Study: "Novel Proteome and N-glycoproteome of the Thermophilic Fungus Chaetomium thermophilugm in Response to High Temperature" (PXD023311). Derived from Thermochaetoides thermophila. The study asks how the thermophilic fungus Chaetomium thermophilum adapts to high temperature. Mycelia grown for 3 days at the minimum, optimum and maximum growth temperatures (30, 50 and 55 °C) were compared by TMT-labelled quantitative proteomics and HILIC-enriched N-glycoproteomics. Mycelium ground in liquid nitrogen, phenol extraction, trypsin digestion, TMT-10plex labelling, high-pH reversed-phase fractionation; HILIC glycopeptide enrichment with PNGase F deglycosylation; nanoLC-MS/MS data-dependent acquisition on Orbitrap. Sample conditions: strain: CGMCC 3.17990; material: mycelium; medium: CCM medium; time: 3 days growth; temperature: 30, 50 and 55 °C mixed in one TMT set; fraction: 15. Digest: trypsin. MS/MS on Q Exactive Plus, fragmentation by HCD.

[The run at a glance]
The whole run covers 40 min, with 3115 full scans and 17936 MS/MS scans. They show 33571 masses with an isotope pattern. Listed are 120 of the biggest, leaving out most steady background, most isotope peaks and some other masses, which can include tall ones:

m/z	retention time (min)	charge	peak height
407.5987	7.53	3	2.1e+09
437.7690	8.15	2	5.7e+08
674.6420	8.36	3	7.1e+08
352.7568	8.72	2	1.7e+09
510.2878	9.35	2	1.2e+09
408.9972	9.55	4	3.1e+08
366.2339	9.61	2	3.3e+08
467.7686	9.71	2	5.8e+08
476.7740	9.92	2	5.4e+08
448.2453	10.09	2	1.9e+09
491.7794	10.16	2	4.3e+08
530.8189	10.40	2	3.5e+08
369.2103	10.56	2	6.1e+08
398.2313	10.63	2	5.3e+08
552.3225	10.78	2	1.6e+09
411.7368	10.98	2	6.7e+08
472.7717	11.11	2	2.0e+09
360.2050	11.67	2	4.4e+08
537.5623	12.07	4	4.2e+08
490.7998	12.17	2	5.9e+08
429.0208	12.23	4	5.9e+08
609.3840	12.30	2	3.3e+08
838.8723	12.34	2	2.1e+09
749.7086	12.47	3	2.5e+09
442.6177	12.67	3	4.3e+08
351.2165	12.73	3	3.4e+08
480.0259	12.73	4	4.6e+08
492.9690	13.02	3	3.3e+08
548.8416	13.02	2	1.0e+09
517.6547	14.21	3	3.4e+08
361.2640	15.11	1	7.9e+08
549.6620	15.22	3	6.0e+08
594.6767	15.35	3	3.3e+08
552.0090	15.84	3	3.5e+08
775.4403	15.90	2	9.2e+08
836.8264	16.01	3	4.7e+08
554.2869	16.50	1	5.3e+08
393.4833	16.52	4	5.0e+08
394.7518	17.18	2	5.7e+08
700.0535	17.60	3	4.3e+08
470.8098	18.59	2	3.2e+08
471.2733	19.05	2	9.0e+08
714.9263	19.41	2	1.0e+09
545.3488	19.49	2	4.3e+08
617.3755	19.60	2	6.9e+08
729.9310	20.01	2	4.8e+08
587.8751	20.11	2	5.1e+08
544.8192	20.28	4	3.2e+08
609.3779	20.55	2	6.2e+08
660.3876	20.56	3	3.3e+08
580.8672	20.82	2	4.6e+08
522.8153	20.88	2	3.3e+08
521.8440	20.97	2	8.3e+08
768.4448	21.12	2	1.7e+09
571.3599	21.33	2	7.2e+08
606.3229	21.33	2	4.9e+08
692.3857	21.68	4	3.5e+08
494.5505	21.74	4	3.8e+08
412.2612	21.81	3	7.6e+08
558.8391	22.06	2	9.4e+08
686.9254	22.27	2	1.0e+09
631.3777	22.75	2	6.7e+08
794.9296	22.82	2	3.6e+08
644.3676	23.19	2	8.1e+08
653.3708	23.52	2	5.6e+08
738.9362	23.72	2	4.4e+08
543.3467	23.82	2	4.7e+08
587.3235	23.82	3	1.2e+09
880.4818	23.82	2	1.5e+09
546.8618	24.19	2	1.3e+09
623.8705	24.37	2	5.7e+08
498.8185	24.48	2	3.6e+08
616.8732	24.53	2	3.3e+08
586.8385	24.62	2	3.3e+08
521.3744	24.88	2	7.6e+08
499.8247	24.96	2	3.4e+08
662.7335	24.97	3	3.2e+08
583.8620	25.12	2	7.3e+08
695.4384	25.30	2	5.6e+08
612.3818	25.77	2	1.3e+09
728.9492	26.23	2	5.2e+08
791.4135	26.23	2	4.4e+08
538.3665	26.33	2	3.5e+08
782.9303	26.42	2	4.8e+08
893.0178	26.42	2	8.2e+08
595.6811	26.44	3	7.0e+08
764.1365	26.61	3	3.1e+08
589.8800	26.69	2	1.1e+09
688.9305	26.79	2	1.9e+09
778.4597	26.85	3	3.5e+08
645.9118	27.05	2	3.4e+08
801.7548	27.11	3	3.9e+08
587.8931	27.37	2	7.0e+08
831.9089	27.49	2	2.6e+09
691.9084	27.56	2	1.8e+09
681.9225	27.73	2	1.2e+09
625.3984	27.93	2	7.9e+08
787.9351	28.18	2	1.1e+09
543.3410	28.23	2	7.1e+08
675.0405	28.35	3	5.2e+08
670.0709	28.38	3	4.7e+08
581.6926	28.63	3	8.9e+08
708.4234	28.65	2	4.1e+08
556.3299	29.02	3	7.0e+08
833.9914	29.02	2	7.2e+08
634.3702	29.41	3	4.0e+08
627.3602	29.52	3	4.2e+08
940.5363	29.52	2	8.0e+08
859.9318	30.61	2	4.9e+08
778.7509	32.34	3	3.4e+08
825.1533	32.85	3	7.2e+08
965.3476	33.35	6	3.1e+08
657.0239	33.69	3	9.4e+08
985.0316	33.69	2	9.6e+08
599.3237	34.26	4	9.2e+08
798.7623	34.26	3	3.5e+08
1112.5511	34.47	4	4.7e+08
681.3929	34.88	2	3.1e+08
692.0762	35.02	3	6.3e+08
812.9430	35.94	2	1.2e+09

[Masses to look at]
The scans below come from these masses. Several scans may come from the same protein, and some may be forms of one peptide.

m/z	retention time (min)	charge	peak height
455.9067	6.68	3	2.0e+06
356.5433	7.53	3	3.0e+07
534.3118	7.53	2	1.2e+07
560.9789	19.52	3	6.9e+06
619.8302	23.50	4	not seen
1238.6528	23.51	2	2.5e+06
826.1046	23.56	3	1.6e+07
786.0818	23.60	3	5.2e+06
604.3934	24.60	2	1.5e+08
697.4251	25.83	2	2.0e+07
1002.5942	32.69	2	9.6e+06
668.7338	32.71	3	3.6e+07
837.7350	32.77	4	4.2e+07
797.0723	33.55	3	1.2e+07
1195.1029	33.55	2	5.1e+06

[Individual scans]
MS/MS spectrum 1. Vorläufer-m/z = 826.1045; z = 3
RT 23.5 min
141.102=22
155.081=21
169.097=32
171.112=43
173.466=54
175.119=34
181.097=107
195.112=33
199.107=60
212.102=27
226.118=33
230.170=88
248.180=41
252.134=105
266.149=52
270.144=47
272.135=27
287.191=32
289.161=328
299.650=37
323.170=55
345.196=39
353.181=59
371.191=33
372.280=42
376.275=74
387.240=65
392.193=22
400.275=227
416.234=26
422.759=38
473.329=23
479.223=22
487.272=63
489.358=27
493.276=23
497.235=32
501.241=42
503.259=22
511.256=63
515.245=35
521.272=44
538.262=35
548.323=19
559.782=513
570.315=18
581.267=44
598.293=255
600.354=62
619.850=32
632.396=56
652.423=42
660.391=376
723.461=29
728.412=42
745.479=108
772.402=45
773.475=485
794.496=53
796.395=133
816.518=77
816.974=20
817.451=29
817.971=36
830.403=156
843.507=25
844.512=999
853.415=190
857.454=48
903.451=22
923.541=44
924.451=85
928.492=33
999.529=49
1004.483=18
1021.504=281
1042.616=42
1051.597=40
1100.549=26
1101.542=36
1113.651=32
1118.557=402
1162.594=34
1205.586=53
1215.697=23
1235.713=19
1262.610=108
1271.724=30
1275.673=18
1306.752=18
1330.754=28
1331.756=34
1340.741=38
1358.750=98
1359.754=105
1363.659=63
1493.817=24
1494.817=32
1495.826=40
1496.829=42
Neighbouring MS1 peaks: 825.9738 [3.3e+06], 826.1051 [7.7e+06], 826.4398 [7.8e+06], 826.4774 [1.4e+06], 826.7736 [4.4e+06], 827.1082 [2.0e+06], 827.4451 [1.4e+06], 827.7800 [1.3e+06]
Annotation: 844.512 is b6, 559.782 is y11++, 773.475 is b5, 1118.557 is y11, 660.391 is b4, 289.161 is y2, 1021.504 is y10, 598.293 is y5, 400.275 is b2, 853.415 is y8, 796.395 is y7, 745.479 is a5, 1262.610 is y13, 181.097 is internal PT-H2O, 252.134 is internal APT-H2O, 1359.754 is b12 iso1, 1358.750 is b12, 230.170 is cleaved tag, 924.451 is y9, 816.518 is a6, 1363.659 is y14, 511.256 is y10++, 199.107 is internal PT, 353.181 is internal SPPA, 632.396 is a4, 323.170 is internal PPAG, 1205.586 is y12, 266.149 is internal PPA, 270.144 is internal APT, 521.272 is internal PPAGPT, 581.267 is y5-NH3, 171.112 is internal PT-CO, 372.280 is a2, 1042.616 is b8, 501.241 is y4, 1340.741 is b12-H2O, 299.650 is y5++, 515.245 is internal PTATGS, 1331.756 is a12 iso1, 175.119 is y1, 371.191 is internal PTAT, 195.112 is internal PP, 226.118 is internal PAG, 1113.651 is b9, 287.191 is b1, 169.097 is internal AP, 1271.724 is b11, 1330.754 is a12, 272.135 is y2-NH3, 1100.549 is y11-H2O, 141.102 is internal AP-CO, 155.081 is internal GP, 1004.483 is y10-NH3
Likeliest peptide: [TMT6plex]-GLPYLAPTATGSPPAGPTPPDNR, confident
From: Neutral ceramidase (CTHT_0041230, G0SA72, Chaetomium thermophilum)

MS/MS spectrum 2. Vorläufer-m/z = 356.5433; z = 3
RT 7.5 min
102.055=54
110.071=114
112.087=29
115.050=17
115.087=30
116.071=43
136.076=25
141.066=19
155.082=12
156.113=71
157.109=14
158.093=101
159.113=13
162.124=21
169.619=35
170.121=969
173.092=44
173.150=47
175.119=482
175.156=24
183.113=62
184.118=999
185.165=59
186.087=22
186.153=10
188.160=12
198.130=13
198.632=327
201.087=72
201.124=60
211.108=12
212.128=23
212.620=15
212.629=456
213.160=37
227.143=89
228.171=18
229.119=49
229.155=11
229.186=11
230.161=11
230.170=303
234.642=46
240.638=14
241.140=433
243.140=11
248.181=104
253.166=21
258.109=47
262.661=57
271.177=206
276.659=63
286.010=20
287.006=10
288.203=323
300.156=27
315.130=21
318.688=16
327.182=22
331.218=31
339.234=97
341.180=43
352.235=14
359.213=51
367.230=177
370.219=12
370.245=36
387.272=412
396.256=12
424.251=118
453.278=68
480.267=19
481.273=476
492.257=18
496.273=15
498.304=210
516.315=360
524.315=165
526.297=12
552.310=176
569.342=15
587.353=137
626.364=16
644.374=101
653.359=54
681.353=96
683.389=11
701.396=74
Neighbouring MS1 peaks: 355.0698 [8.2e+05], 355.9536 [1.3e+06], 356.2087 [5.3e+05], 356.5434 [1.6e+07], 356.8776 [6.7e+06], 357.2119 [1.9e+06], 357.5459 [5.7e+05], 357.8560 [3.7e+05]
Annotation: 184.118 is b1++, 175.119 is y1, 481.273 is b3, 212.629 is b2++, 241.140 is b3++, 387.272 is y3, 516.315 is y4, 288.203 is y2, 230.170 is cleaved tag, 498.304 is y4-H2O, 271.177 is y2-NH3, 367.230 is b1, 552.310 is b4, 524.315 is a4, 587.353 is y5, 424.251 is b2, 110.071 is H immonium, 158.093 is y1-NH3, 644.374 is y6, 339.234 is a1, 681.353 is b5, 701.396 is y7, 201.087 is internal AE, 453.278 is a3, 276.659 is b4++, 201.124 is internal EV-CO, 185.165 is internal VL-CO, 102.055 is E immonium, 653.359 is a5, 229.119 is internal EV, 258.109 is internal GAE, 173.092 is internal AE-CO, 341.180 is b5++, 213.160 is internal VL, 370.245 is y3-NH3, 112.087 is R-NH3 immonium, 300.156 is internal AEV, 186.087 is internal GGA, 315.130 is internal GGAE, 115.050 is internal GG, 626.364 is y6-H2O, 569.342 is y5-H2O, 157.109 is y1-H2O, 211.108 is internal EV-H2O, 396.256 is a2, 683.389 is y7-H2O
Likeliest peptide: [TMT6plex]-HGGAEVLR, confident
From: Large ribosomal subunit protein uL13m (CTHT_0071380, G0SFM5, Chaetomium thermophilum)

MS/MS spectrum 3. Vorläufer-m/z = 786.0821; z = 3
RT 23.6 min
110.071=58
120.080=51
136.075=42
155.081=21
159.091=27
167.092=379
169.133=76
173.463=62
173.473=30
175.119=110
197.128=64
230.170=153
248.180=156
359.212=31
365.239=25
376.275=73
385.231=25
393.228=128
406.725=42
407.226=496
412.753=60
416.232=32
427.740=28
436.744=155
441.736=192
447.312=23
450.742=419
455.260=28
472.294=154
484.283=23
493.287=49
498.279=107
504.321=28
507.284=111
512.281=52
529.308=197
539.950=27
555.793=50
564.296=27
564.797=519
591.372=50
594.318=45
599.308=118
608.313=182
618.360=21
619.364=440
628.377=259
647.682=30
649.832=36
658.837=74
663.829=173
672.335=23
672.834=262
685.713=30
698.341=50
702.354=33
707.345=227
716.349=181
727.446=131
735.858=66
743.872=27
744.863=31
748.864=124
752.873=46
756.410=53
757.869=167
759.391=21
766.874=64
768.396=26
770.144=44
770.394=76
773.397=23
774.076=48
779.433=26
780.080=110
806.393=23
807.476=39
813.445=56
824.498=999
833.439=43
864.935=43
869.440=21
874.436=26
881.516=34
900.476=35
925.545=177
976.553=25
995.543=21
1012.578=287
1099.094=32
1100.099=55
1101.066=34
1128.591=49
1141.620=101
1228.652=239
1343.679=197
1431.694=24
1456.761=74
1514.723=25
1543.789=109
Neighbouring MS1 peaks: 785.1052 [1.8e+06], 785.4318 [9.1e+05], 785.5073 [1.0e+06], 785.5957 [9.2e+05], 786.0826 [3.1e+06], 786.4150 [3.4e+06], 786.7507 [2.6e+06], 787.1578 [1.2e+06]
Annotation: 824.498 is y8, 564.797 is b7++, 407.226 is b4++, 619.364 is b3, 450.742 is b5++, 1012.578 is y10, 672.834 is b9++, 628.377 is y6, 1228.652 is y12, 707.345 is b10-H2O++, 529.308 is y5, 1343.679 is y13, 441.736 is b5-H2O++, 608.313 is b8++, 716.349 is b10++, 925.545 is y9, 663.829 is b9-H2O++, 757.869 is b11-H2O++, 472.294 is b2, 230.170 is cleaved tag, 727.446 is y7, 599.308 is b8-H2O++, 507.284 is b6++, 175.119 is y1, 780.080 is precursor-H2O+++, 1543.789 is y15, 498.279 is b6-H2O++, 1141.620 is y11, 169.133 is internal PV-CO, 1456.761 is y14, 766.874 is b11++, 197.128 is internal PV, 412.753 is y8++, 110.071 is H immonium, 813.445 is b4, 512.281 is y5-NH3, 120.080 is F immonium, 555.793 is b7-H2O++, 591.372 is a3, 1128.591 is b7, 864.935 is b13++, 807.476 is y8-NH3, 900.476 is b5, 359.212 is b1, 455.260 is y4-NH3, 1514.723 is b11-H2O, 1431.694 is b10, 806.393 is b12-H2O++, 995.543 is b6-H2O, 869.440 is y16++, 155.081 is internal GP
Likeliest peptide: [TMT6plex]-ELFH[Carbamidomethyl]SLDSESTPVVGPTVR, probable
From: Neutral ceramidase (CTHT_0041230, G0SA72, Chaetomium thermophilum)

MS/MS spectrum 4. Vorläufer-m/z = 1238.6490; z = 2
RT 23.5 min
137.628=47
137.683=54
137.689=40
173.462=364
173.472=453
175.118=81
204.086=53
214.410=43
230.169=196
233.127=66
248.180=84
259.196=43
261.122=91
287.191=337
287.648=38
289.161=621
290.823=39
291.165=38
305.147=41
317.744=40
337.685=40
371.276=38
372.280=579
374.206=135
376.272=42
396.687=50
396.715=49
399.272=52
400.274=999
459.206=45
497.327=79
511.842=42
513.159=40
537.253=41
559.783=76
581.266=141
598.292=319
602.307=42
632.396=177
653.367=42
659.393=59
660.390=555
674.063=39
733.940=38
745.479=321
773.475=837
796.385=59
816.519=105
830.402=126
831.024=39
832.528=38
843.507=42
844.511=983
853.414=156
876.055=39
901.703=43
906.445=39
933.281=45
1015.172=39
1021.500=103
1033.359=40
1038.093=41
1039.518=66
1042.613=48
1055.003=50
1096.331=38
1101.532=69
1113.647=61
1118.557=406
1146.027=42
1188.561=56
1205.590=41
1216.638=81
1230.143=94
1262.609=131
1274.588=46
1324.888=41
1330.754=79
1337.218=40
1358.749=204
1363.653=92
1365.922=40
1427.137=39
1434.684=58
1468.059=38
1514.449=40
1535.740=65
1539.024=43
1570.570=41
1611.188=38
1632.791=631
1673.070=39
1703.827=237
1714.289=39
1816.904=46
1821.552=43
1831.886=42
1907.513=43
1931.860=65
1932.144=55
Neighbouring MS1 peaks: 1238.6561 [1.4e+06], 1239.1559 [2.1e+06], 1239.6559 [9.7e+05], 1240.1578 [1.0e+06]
The same neutral mass as scan 1, at another charge and at about the same time. Recurring here: scan 1's y7, y8, y10, y11, y11++, y12, y13 and y14.
Annotation: 400.274 is b2, 844.511 is b6, 773.475 is b5, 1632.791 is y17, 289.161 is y2, 372.280 is a2, 660.390 is b4, 1118.557 is y11, 287.191 is b1, 745.479 is a5, 598.292 is y5, 1703.827 is y18, 1358.749 is b12, 230.169 is cleaved tag, 632.396 is a4, 853.414 is y8, 581.266 is y5-NH3, 374.206 is internal LPY, 1262.609 is y13, 816.519 is a6, 1021.500 is y10, 1230.143 is precursor-NH3++, 1363.653 is y14, 261.122 is internal PY, 175.118 is y1, 1330.754 is a12, 497.327 is b3, 559.783 is y11++, 1101.532 is y11-NH3, 233.127 is internal PY-CO, 1535.740 is y16, 1113.647 is b9, 796.385 is y7, 1434.684 is y15, 1188.561 is y12-NH3, 1042.613 is b8, 1816.904 is y19, 259.196 is a1, 1205.590 is y12, 906.445 is y9-H2O
Likeliest peptide: [TMT6plex]-GLPYLAPTATGSPPAGPTPPDNR, confident
From: Neutral ceramidase (CTHT_0041230, G0SA72, Chaetomium thermophilum)

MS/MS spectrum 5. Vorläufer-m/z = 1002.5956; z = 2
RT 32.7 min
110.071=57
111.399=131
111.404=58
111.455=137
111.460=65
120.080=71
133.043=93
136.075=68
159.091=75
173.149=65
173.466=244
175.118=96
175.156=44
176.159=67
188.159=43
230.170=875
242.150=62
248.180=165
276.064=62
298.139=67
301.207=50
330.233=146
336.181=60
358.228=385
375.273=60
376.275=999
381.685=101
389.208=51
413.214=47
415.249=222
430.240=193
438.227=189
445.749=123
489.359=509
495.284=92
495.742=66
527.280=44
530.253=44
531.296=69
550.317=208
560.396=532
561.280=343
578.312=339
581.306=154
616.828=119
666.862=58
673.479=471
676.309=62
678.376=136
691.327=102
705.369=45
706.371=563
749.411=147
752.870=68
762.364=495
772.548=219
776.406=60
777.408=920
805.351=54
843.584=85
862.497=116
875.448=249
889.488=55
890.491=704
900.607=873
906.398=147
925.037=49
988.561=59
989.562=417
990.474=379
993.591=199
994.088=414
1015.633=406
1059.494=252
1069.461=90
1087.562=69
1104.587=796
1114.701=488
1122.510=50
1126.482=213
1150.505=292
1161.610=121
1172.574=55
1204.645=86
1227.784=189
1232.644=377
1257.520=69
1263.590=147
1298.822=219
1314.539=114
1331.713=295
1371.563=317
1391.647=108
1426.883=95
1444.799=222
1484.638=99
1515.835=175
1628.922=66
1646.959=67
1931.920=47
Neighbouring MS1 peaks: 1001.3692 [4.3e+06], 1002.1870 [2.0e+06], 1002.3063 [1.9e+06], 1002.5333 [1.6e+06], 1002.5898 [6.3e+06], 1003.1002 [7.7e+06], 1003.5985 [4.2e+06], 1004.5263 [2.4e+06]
Annotation: 376.275 is y1, 777.408 is b5, 230.170 is cleaved tag, 900.607 is y7, 1104.587 is b8, 890.491 is b6, 706.371 is b4, 560.396 is y3, 489.359 is y2, 1114.701 is y9, 673.479 is y4, 989.562 is b7, 994.088 is precursor-NH3++, 1015.633 is y8, 358.228 is b1, 1232.644 is b10, 561.280 is b3-NH3, 578.312 is b3, 1331.713 is b11, 415.249 is b2, 1444.799 is b12, 772.548 is y5, 1298.822 is y11, 550.317 is a3, 993.591 is precursor-H2O++, 1227.784 is y10, 1515.835 is b13, 749.411 is a5, 330.233 is a1, 678.376 is a4, 1161.610 is b9, 862.497 is a6, 1426.883 is y12, 1204.645 is a10, 843.584 is y6, 1087.562 is b8-NH3, 136.075 is Y immonium, 1646.959 is y14, 1628.922 is b14
Likeliest peptide: [TMT6plex]-QGYQAIVDGAVLAIK[TMT6plex], confident
From: Neutral ceramidase (CTHT_0041230, G0SA72, Chaetomium thermophilum)

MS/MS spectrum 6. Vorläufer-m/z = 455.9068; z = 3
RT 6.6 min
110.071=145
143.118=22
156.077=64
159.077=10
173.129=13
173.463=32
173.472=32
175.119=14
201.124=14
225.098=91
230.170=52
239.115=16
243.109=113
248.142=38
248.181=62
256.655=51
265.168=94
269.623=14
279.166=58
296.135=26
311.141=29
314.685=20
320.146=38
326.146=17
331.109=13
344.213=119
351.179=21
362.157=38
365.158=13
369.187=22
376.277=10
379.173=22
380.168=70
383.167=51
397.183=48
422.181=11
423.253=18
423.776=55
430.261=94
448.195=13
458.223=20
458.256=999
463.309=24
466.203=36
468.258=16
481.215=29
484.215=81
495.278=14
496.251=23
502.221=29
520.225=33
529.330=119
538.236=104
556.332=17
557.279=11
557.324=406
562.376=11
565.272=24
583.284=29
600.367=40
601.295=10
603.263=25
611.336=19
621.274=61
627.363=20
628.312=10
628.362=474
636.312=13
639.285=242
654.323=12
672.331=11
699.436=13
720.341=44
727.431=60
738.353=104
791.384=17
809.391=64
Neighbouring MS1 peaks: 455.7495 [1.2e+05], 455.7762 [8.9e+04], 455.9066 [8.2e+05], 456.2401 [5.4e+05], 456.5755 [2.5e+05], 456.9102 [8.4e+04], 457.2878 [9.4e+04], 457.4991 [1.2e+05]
Annotation: 458.256 is b2, 628.362 is b4, 557.324 is b3, 639.285 is y6, 110.071 is H immonium, 529.330 is a3, 344.213 is b1, 243.109 is y2, 538.236 is y5, 738.353 is y7, 430.261 is a2, 225.098 is y2-H2O, 380.168 is y3, 156.077 is y1, 809.391 is y8, 621.274 is y6-H2O, 727.431 is b5, 230.170 is cleaved tag, 383.167 is internal GTHS, 397.183 is internal TGTH, 720.341 is y7-H2O, 600.367 is a4, 362.157 is y3-H2O, 320.146 is y6++, 520.225 is y5-H2O, 481.215 is y4, 311.141 is y6-H2O++, 296.135 is internal GTH, 611.336 is b4-NH3, 791.384 is y8-H2O, 326.146 is internal THS, 239.115 is internal TH, 201.124 is internal VT, 269.623 is y5++, 699.436 is a5, 173.129 is internal VT-CO, 159.077 is internal TG
Likeliest peptide: [TMT6plex]-NNVAVTGTHSH, confident
From: Neutral ceramidase (CTHT_0041230, G0SA72, Chaetomium thermophilum)

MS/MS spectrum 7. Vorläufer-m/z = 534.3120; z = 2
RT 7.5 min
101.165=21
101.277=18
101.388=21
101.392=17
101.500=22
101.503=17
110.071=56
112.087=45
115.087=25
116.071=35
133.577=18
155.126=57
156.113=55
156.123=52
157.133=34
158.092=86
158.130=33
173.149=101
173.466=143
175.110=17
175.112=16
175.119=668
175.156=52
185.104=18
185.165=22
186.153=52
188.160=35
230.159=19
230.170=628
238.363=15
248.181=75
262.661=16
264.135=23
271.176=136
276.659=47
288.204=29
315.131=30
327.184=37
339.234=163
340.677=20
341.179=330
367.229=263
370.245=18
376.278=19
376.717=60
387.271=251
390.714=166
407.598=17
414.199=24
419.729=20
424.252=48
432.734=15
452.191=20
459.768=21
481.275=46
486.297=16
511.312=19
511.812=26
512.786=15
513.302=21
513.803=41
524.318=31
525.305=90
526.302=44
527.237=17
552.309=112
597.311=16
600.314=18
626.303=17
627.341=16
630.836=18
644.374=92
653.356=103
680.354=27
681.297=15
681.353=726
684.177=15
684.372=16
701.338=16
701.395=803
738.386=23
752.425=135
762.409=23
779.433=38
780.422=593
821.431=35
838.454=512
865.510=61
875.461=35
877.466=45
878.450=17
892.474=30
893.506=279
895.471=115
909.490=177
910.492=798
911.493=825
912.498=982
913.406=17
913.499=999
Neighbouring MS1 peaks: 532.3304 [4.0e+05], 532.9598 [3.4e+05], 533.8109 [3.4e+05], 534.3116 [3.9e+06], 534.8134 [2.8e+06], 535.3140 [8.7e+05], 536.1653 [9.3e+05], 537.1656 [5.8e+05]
Same neutral mass as scan 2, at another charge and at about the same time. Shared peaks include scan 2's b4++, b5, b5++, y1, y2, y3, y6 and y7.
Annotation: 701.395 is y7, 681.353 is b5, 175.119 is y1, 230.170 is cleaved tag, 780.422 is b6, 341.179 is b5++, 893.506 is b7, 367.229 is b1, 387.271 is y3, 390.714 is b6++, 339.234 is a1, 271.176 is y2-NH3, 752.425 is a6, 552.309 is b4, 653.356 is a5, 644.374 is y6, 525.305 is precursor-H2O++, 158.092 is y1-NH3, 865.510 is a7, 110.071 is H immonium, 424.252 is b2, 276.659 is b4++, 481.275 is b3, 112.087 is R-NH3 immonium, 524.318 is a4, 315.131 is internal GGAE, 288.204 is y2, 762.409 is b6-H2O, 370.245 is y3-NH3, 684.372 is y7-NH3, 627.341 is y6-NH3
Likeliest peptide: [TMT6plex]-HGGAEVLR, confident
From: Large ribosomal subunit protein uL13m (CTHT_0071380, G0SFM5, Chaetomium thermophilum)

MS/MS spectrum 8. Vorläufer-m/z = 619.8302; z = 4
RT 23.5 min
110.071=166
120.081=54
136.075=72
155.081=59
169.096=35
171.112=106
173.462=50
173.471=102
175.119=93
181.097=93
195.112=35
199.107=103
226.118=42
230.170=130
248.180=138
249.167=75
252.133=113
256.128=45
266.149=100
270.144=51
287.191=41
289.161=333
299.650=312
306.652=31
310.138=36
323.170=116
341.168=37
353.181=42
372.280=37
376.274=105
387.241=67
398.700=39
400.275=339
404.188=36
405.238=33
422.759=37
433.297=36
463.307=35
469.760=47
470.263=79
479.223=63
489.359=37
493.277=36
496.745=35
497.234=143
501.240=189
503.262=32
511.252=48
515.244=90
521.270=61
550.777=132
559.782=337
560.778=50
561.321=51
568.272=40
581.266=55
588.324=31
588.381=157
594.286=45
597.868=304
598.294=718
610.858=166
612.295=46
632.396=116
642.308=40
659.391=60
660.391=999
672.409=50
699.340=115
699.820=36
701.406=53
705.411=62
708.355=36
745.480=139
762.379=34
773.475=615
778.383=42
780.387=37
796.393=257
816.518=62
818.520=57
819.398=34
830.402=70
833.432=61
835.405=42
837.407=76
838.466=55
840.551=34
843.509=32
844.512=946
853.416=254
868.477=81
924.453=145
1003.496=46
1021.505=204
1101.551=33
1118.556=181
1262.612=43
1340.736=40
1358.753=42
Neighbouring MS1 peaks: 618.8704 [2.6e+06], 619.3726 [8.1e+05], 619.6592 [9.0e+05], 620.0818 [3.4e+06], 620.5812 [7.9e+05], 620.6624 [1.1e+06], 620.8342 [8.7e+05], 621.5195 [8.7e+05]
The same neutral mass as scan 1, in a different charge state and at about the same time. Recurring here: that scan's y7, y8, y9, y10, y10++, y11, y11++ and y13.
Annotation: 660.391 is b4, 844.512 is b6, 598.294 is y5, 773.475 is b5, 400.275 is b2, 559.782 is y11++, 289.161 is y2, 299.650 is y5++, 796.393 is y7, 853.416 is y8, 1021.505 is y10, 501.240 is y4, 1118.556 is y11, 924.453 is y9, 745.480 is a5, 550.777 is y11-H2O++, 230.170 is cleaved tag, 632.396 is a4, 323.170 is internal PPAG, 699.340 is y6, 252.133 is internal APT-H2O, 171.112 is internal PT-CO, 199.107 is internal PT, 266.149 is internal PPA, 175.119 is y1, 181.097 is internal PT-H2O, 515.244 is internal PTATGS, 136.075 is Y immonium, 816.518 is a6, 521.270 is internal PPAGPT, 155.081 is internal GP, 581.266 is y5-NH3, 270.144 is internal APT, 511.252 is y10++, 1003.496 is y10-H2O, 256.128 is internal GPT, 1262.612 is y13, 778.383 is y7-H2O, 835.405 is y8-H2O, 1358.753 is b12, 226.118 is internal PAG, 353.181 is internal SPPA, 287.191 is b1, 1340.736 is b12-H2O, 398.700 is y7++, 341.168 is y6-H2O++, 372.280 is a2, 310.138 is internal PPD, 404.188 is y3, 169.096 is internal AP, 195.112 is internal PP
Likeliest peptide: [TMT6plex]-GLPYLAPTATGSPPAGPTPPDNR, confident
From: Neutral ceramidase (CTHT_0041230, G0SA72, Chaetomium thermophilum)

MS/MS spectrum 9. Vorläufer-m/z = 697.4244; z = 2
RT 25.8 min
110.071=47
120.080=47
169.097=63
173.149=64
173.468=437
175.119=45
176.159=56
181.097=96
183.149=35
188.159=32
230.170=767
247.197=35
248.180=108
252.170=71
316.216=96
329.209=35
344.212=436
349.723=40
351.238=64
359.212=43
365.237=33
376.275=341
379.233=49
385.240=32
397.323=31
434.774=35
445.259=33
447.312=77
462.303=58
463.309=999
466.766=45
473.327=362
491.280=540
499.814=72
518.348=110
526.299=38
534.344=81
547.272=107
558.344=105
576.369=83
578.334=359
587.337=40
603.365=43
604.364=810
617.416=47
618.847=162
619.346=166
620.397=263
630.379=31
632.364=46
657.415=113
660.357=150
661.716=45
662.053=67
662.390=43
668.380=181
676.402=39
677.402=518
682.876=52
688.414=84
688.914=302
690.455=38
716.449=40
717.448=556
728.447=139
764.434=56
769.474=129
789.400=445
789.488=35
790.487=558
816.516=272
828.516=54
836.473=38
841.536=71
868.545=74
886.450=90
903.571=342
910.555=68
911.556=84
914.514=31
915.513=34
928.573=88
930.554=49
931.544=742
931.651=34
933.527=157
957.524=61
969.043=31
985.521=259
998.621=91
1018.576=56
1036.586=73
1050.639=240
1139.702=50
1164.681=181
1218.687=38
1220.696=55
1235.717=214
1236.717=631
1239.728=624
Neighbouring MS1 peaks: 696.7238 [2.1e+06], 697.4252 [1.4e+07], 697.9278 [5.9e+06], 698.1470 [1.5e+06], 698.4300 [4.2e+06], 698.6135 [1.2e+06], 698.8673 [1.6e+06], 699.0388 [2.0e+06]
Annotation: 463.309 is y2, 604.364 is b3, 230.170 is cleaved tag, 931.544 is b6, 790.487 is y5, 717.448 is b4, 491.280 is b2, 677.402 is y4, 344.212 is b1, 578.334 is y3, 903.571 is y6, 376.275 is y1, 688.914 is precursor-NH3++, 816.516 is b5, 1050.639 is y7, 316.216 is a1, 688.414 is precursor-H2O++, 576.369 is a3, 1018.576 is b7, 120.080 is F immonium, 587.337 is b3-NH3, 915.513 is b6-NH3 iso1, 914.514 is b6-NH3
Likeliest peptide: [TMT6plex]-NFLIVDSK[TMT6plex], confident
From: V-type proton ATPase subunit F (CTHT_0030380, G0S3R8, Chaetomium thermophilum)
Likely interfering peptide: [TMT6plex]-GQVLAAVSGGVDSTVAAK[TMT6plex], 3+, precursor 696.74. Ions: 447.312 is y2, 518.348 is y3, 617.416 is y4, 769.474 is b6, 868.545 is b7

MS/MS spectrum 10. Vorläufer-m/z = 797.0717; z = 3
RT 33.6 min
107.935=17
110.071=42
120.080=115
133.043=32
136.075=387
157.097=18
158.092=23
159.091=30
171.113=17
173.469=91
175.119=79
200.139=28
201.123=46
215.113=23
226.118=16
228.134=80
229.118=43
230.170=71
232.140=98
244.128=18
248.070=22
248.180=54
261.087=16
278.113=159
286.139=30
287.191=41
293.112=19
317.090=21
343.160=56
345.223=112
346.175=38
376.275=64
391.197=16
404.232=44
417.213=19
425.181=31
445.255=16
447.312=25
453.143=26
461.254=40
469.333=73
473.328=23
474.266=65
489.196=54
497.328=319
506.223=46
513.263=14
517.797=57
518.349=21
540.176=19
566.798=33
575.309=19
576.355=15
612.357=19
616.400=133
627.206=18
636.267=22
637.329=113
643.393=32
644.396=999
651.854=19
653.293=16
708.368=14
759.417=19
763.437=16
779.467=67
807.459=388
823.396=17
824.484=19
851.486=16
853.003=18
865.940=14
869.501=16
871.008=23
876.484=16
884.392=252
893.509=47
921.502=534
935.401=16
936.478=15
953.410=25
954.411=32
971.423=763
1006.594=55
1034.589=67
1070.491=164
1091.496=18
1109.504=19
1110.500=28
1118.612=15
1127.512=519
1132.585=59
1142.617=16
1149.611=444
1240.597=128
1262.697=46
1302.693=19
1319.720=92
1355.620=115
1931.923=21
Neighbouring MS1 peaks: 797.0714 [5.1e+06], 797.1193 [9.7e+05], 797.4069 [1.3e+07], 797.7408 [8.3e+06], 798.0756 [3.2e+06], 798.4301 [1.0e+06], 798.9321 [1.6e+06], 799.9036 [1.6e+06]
Annotation: 644.396 is b4, 971.423 is y8, 921.502 is b6, 1127.512 is y10, 1149.611 is b8, 807.459 is b5, 136.075 is Y immonium, 497.328 is b3, 884.392 is y7, 1070.491 is y9, 278.113 is internal YN, 616.400 is a4, 1240.597 is y11, 1355.620 is y12, 120.080 is F immonium, 637.329 is y5, 345.223 is y3, 232.140 is y2, 1319.720 is b10, 228.134 is internal NL, 175.119 is y1, 469.333 is a3, 230.170 is cleaved tag, 1034.589 is b7, 779.467 is a5, 474.266 is y4, 1132.585 is b8-NH3, 343.160 is internal NLD, 1006.594 is a7, 893.509 is a6, 506.223 is internal YNLD, 1262.697 is b9, 201.123 is internal LD-CO, 229.118 is internal LD, 287.191 is b1, 133.043 is C(cam) immonium, 425.181 is internal FYN, 286.139 is internal DLG, 200.139 is internal NL-CO, 453.143 is internal C[Carbamidomethyl]YE, 953.410 is y8-H2O, 158.092 is y1-NH3, 215.113 is y2-NH3, 248.070 is internal SC[Carbamidomethyl], 293.112 is internal YE, 1302.693 is b10-NH3, 1109.504 is y10-H2O, 540.176 is internal SC[Carbamidomethyl]YE, 157.097 is internal GV, 244.128 is internal GVS, 171.113 is internal LG, 226.118 is internal GVS-H2O, 391.197 is internal YNL
Likeliest peptide: [TMT6plex]-GPLFYNLDLGVSSC[Carbamidomethyl]YELGR, confident
From: Neutral ceramidase (CTHT_0041230, G0SA72, Chaetomium thermophilum)

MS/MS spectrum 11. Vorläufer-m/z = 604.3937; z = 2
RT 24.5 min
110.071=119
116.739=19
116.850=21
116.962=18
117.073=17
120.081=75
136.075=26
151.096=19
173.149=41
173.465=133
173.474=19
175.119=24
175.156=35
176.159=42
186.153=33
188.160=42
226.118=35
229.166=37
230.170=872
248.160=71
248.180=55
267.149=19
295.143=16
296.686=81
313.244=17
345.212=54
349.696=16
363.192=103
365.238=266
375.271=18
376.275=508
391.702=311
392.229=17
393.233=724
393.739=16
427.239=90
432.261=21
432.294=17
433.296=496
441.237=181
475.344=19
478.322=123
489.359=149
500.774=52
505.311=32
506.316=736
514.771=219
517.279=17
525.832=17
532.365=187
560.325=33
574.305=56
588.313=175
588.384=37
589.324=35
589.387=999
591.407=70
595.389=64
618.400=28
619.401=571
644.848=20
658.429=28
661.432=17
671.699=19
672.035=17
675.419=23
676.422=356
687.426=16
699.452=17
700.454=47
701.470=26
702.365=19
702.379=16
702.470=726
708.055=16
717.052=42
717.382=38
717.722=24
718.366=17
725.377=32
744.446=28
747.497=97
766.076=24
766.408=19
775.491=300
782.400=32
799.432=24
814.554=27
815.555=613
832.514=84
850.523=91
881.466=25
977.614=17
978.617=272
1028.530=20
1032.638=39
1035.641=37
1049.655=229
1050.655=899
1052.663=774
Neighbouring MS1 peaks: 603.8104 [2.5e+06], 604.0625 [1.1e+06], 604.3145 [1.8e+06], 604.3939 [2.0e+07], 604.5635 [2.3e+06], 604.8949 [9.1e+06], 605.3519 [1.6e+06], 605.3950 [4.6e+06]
Annotation: 589.387 is y4, 230.170 is cleaved tag, 506.316 is b2, 702.470 is y5, 393.233 is b1, 815.555 is y6, 619.401 is b3, 376.275 is y1, 433.296 is y2, 676.422 is b4, 775.491 is b5, 365.238 is a1, 532.365 is y3, 478.322 is a2, 747.497 is a5, 832.514 is b6, 591.407 is a3, 595.389 is precursor-H2O++, 136.075 is Y immonium
Likeliest peptide: [TMT6plex]-YLLGVGK[TMT6plex], confident
From: Neutral ceramidase (CTHT_0041230, G0SA72, Chaetomium thermophilum)

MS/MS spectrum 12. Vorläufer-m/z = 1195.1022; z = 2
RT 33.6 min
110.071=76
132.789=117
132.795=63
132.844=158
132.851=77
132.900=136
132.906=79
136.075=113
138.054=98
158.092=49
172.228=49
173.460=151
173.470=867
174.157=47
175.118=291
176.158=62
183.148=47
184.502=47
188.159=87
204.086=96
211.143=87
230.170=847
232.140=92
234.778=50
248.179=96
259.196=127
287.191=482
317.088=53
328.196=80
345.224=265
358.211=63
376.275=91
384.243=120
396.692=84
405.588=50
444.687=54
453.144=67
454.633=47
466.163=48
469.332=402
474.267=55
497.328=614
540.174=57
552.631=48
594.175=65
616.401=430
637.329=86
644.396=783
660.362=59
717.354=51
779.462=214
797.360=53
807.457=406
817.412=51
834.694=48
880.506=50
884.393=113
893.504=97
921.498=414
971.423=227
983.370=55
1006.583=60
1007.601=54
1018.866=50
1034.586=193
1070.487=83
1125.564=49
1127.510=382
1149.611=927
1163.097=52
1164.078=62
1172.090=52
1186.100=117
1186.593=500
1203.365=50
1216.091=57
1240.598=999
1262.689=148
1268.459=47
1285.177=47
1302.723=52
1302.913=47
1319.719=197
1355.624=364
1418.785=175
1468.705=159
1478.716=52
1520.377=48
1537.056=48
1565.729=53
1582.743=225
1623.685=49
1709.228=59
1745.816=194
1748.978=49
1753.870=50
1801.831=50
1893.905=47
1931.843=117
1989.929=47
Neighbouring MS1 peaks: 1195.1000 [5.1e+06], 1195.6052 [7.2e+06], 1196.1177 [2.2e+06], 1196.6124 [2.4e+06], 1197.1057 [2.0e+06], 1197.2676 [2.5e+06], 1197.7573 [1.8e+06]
The same neutral mass as scan 10, in a different charge state and at about the same time. Shared peaks include scan 10's y4, y5, y7, y8, y9, y10, y11 and y12.
Annotation: 1240.598 is y11, 1149.611 is b8, 230.170 is cleaved tag, 644.396 is b4, 497.328 is b3, 1186.593 is precursor-NH3++, 287.191 is b1, 616.401 is a4, 921.498 is b6, 807.457 is b5, 469.332 is a3, 1127.510 is y10, 1355.624 is y12, 175.118 is y1, 345.224 is y3, 971.423 is y8, 1582.743 is y14, 779.462 is a5, 1319.719 is b10, 1745.816 is y15, 1034.586 is b7, 1418.785 is b11, 1468.705 is y13, 1262.689 is b9, 259.196 is a1, 384.243 is b2, 1186.100 is precursor-H2O++, 884.393 is y7, 136.075 is Y immonium, 893.504 is a6, 232.140 is y2, 211.143 is internal PL, 637.329 is y5, 1070.487 is y9, 328.196 is y3-NH3, 453.144 is internal C[Carbamidomethyl]YE, 358.211 is internal PLF, 540.174 is internal SC[Carbamidomethyl]YE, 474.267 is y4, 797.360 is y6, 1565.729 is y14-NH3, 158.092 is y1-NH3, 183.148 is internal PL-CO
Likeliest peptide: [TMT6plex]-GPLFYNLDLGVSSC[Carbamidomethyl]YELGR, confident
From: Neutral ceramidase (CTHT_0041230, G0SA72, Chaetomium thermophilum)

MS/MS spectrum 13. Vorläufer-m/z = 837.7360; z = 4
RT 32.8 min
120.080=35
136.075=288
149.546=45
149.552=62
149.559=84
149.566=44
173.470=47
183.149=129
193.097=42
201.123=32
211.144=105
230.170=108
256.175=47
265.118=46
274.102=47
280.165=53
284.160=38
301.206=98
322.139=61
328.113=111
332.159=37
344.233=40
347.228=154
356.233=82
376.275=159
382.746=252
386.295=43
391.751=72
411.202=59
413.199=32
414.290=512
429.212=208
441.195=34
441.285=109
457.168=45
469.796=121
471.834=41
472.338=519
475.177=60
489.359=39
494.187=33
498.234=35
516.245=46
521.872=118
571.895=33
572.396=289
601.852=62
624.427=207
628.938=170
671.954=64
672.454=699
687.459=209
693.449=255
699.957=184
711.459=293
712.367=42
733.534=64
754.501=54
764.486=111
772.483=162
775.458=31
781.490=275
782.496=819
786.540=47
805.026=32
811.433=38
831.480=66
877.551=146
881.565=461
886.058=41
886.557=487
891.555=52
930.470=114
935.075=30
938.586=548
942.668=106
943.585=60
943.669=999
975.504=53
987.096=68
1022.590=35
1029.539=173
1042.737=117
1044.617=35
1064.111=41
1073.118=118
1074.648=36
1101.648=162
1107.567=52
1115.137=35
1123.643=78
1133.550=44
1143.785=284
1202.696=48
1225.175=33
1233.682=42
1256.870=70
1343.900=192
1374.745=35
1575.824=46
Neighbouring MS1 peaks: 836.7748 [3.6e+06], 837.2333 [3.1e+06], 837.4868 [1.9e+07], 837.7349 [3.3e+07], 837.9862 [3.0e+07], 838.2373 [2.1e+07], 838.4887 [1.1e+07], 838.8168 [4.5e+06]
Annotation: nothing assigned
Likeliest peptide: no peptide assigned

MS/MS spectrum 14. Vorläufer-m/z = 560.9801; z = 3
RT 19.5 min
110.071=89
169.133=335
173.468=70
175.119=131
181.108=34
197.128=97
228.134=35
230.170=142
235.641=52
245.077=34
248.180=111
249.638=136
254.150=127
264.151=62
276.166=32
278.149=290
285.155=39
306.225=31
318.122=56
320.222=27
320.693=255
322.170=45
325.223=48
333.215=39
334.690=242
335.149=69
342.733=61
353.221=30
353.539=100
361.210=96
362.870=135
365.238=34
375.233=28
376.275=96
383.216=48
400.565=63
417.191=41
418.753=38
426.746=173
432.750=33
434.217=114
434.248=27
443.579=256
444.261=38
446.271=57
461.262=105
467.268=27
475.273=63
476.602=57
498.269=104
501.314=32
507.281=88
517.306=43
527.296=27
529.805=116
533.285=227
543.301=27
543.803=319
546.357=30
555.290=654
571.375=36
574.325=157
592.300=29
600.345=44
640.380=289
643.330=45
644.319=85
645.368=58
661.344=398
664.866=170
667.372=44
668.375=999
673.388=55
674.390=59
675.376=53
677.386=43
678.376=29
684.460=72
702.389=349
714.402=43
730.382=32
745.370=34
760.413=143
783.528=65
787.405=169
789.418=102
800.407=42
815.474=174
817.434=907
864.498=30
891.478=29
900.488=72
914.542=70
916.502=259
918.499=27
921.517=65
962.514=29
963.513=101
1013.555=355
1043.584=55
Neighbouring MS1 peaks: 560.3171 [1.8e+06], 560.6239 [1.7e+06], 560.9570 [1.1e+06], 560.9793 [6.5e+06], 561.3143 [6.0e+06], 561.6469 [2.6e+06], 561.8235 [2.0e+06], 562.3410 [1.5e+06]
Annotation: 668.375 is b4, 817.434 is y7, 555.290 is b3, 661.344 is y5, 1013.555 is y9, 169.133 is internal PV-CO, 278.149 is b3++, 640.380 is a4, 916.502 is y8, 334.690 is b4++, 533.285 is y4, 760.413 is y6, 230.170 is cleaved tag, 249.638 is b2++, 175.119 is y1, 254.150 is internal PVG, 434.217 is y3, 461.262 is b7++, 498.269 is b2, 197.128 is internal PV, 361.210 is b1, 110.071 is H immonium, 507.281 is y9++, 644.319 is y5-NH3, 335.149 is y2, 921.517 is b7, 318.122 is y2-NH3, 383.216 is b5++, 800.407 is y7-NH3, 417.191 is y3-NH3, 333.215 is a1, 285.155 is internal GVQ, 228.134 is internal VQ, 432.750 is b6++, 353.221 is internal PVGV, 864.498 is b6, 527.296 is a3
Likeliest peptide: [TMT6plex]-MHGLPVGVQVVC[Carbamidomethyl]R, confident
From: amidase (CTHT_0059210, G0SD75, Chaetomium thermophilum)

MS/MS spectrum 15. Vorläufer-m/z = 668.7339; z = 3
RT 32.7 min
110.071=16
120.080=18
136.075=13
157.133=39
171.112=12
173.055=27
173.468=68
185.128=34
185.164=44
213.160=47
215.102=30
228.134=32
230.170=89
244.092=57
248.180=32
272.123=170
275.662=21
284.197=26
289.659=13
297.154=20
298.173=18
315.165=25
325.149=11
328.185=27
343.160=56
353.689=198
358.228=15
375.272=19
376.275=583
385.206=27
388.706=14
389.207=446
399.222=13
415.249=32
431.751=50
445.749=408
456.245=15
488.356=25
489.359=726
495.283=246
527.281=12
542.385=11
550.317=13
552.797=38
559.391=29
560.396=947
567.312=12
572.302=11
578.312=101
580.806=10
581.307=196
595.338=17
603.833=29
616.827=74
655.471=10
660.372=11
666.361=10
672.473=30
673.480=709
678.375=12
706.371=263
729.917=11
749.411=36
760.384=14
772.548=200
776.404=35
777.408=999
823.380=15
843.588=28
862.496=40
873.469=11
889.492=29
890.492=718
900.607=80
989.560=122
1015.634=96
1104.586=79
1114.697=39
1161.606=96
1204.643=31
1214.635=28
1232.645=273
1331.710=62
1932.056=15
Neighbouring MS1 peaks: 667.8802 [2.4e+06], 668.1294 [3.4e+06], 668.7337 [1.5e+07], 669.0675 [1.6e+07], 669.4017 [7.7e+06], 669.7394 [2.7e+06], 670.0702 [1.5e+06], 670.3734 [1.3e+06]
The same neutral mass as scan 5, in a different charge state and at about the same time. Shared peaks include scan 5's y2, y3, y4, y5, y6, y7, y8 and y9.
Annotation: 777.408 is b5, 560.396 is y3, 489.359 is y2, 890.492 is b6, 673.480 is y4, 376.275 is y1, 1232.645 is b10, 706.371 is b4, 772.548 is y5, 272.123 is internal VDG, 989.560 is b7, 578.312 is b3, 1015.634 is y8, 1161.606 is b9, 230.170 is cleaved tag, 900.607 is y7, 1104.586 is b8, 1331.710 is b11, 244.092 is internal DGA, 343.160 is internal VDGA, 213.160 is internal IV, 185.164 is internal IV-CO, 862.496 is a6, 1114.697 is y9, 157.133 is internal AI-CO, 749.411 is a5, 185.128 is internal AI, 228.134 is internal GAV, 415.249 is b2, 1204.643 is a10, 215.102 is internal VD, 843.588 is y6, 1214.635 is b10-H2O, 173.055 is internal DG, 328.185 is internal IVD, 385.206 is internal IVDG, 284.197 is internal AIV, 358.228 is b1, 760.384 is b5-NH3, 136.075 is Y immonium, 399.222 is internal AIVD, 550.317 is a3, 678.375 is a4, 171.112 is internal AV, 873.469 is b6-NH3, 542.385 is y3-H2O, 655.471 is y4-H2O
Likeliest peptide: [TMT6plex]-QGYQAIVDGAVLAIK[TMT6plex], confident
From: Neutral ceramidase (CTHT_0041230, G0SA72, Chaetomium thermophilum)

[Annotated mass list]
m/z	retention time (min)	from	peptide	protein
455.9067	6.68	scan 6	[TMT6plex]-NNVAVTGTHSH	Neutral ceramidase (G0SA72)
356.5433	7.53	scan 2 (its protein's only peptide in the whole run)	[TMT6plex]-HGGAEVLR	Large ribosomal subunit protein uL13m (G0SFM5) (rests on one peptide)
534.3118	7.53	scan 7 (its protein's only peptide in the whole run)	[TMT6plex]-HGGAEVLR	Large ribosomal subunit protein uL13m (G0SFM5) (rests on one peptide)
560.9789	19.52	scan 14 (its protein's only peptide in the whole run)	[TMT6plex]-MHGLPVGVQVVC[Carbamidomethyl]R	amidase (G0SD75) (rests on one peptide)
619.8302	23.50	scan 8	[TMT6plex]-GLPYLAPTATGSPPAGPTPPDNR	Neutral ceramidase (G0SA72)
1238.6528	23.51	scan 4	[TMT6plex]-GLPYLAPTATGSPPAGPTPPDNR	Neutral ceramidase (G0SA72)
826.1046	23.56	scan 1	[TMT6plex]-GLPYLAPTATGSPPAGPTPPDNR	Neutral ceramidase (G0SA72)
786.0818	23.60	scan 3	[TMT6plex]-ELFH[Carbamidomethyl]SLDSESTPVVGPTVR	Neutral ceramidase (G0SA72)
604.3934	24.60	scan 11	[TMT6plex]-YLLGVGK[TMT6plex]	Neutral ceramidase (G0SA72)
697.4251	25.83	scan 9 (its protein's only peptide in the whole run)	[TMT6plex]-NFLIVDSK[TMT6plex]	V-type proton ATPase subunit F (G0S3R8) (rests on one peptide)
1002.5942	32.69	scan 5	[TMT6plex]-QGYQAIVDGAVLAIK[TMT6plex]	Neutral ceramidase (G0SA72)
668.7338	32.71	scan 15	[TMT6plex]-QGYQAIVDGAVLAIK[TMT6plex]	Neutral ceramidase (G0SA72)
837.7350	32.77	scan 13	no label	-
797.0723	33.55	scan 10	[TMT6plex]-GPLFYNLDLGVSSC[Carbamidomethyl]YELGR	Neutral ceramidase (G0SA72)
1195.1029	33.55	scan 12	[TMT6plex]-GPLFYNLDLGVSSC[Carbamidomethyl]YELGR	Neutral ceramidase (G0SA72)

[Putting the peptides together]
- Scans 1, 3, 4, 5, 6, 8, 10, 11, 12 and 15: 6 peptides of Neutral ceramidase (CTHT_0041230, G0SA72, Chaetomium thermophilum). These scans cover residues 61-67, 148-158, 180-194, 351-369, 377-395 and 588-610 of its 751 residues.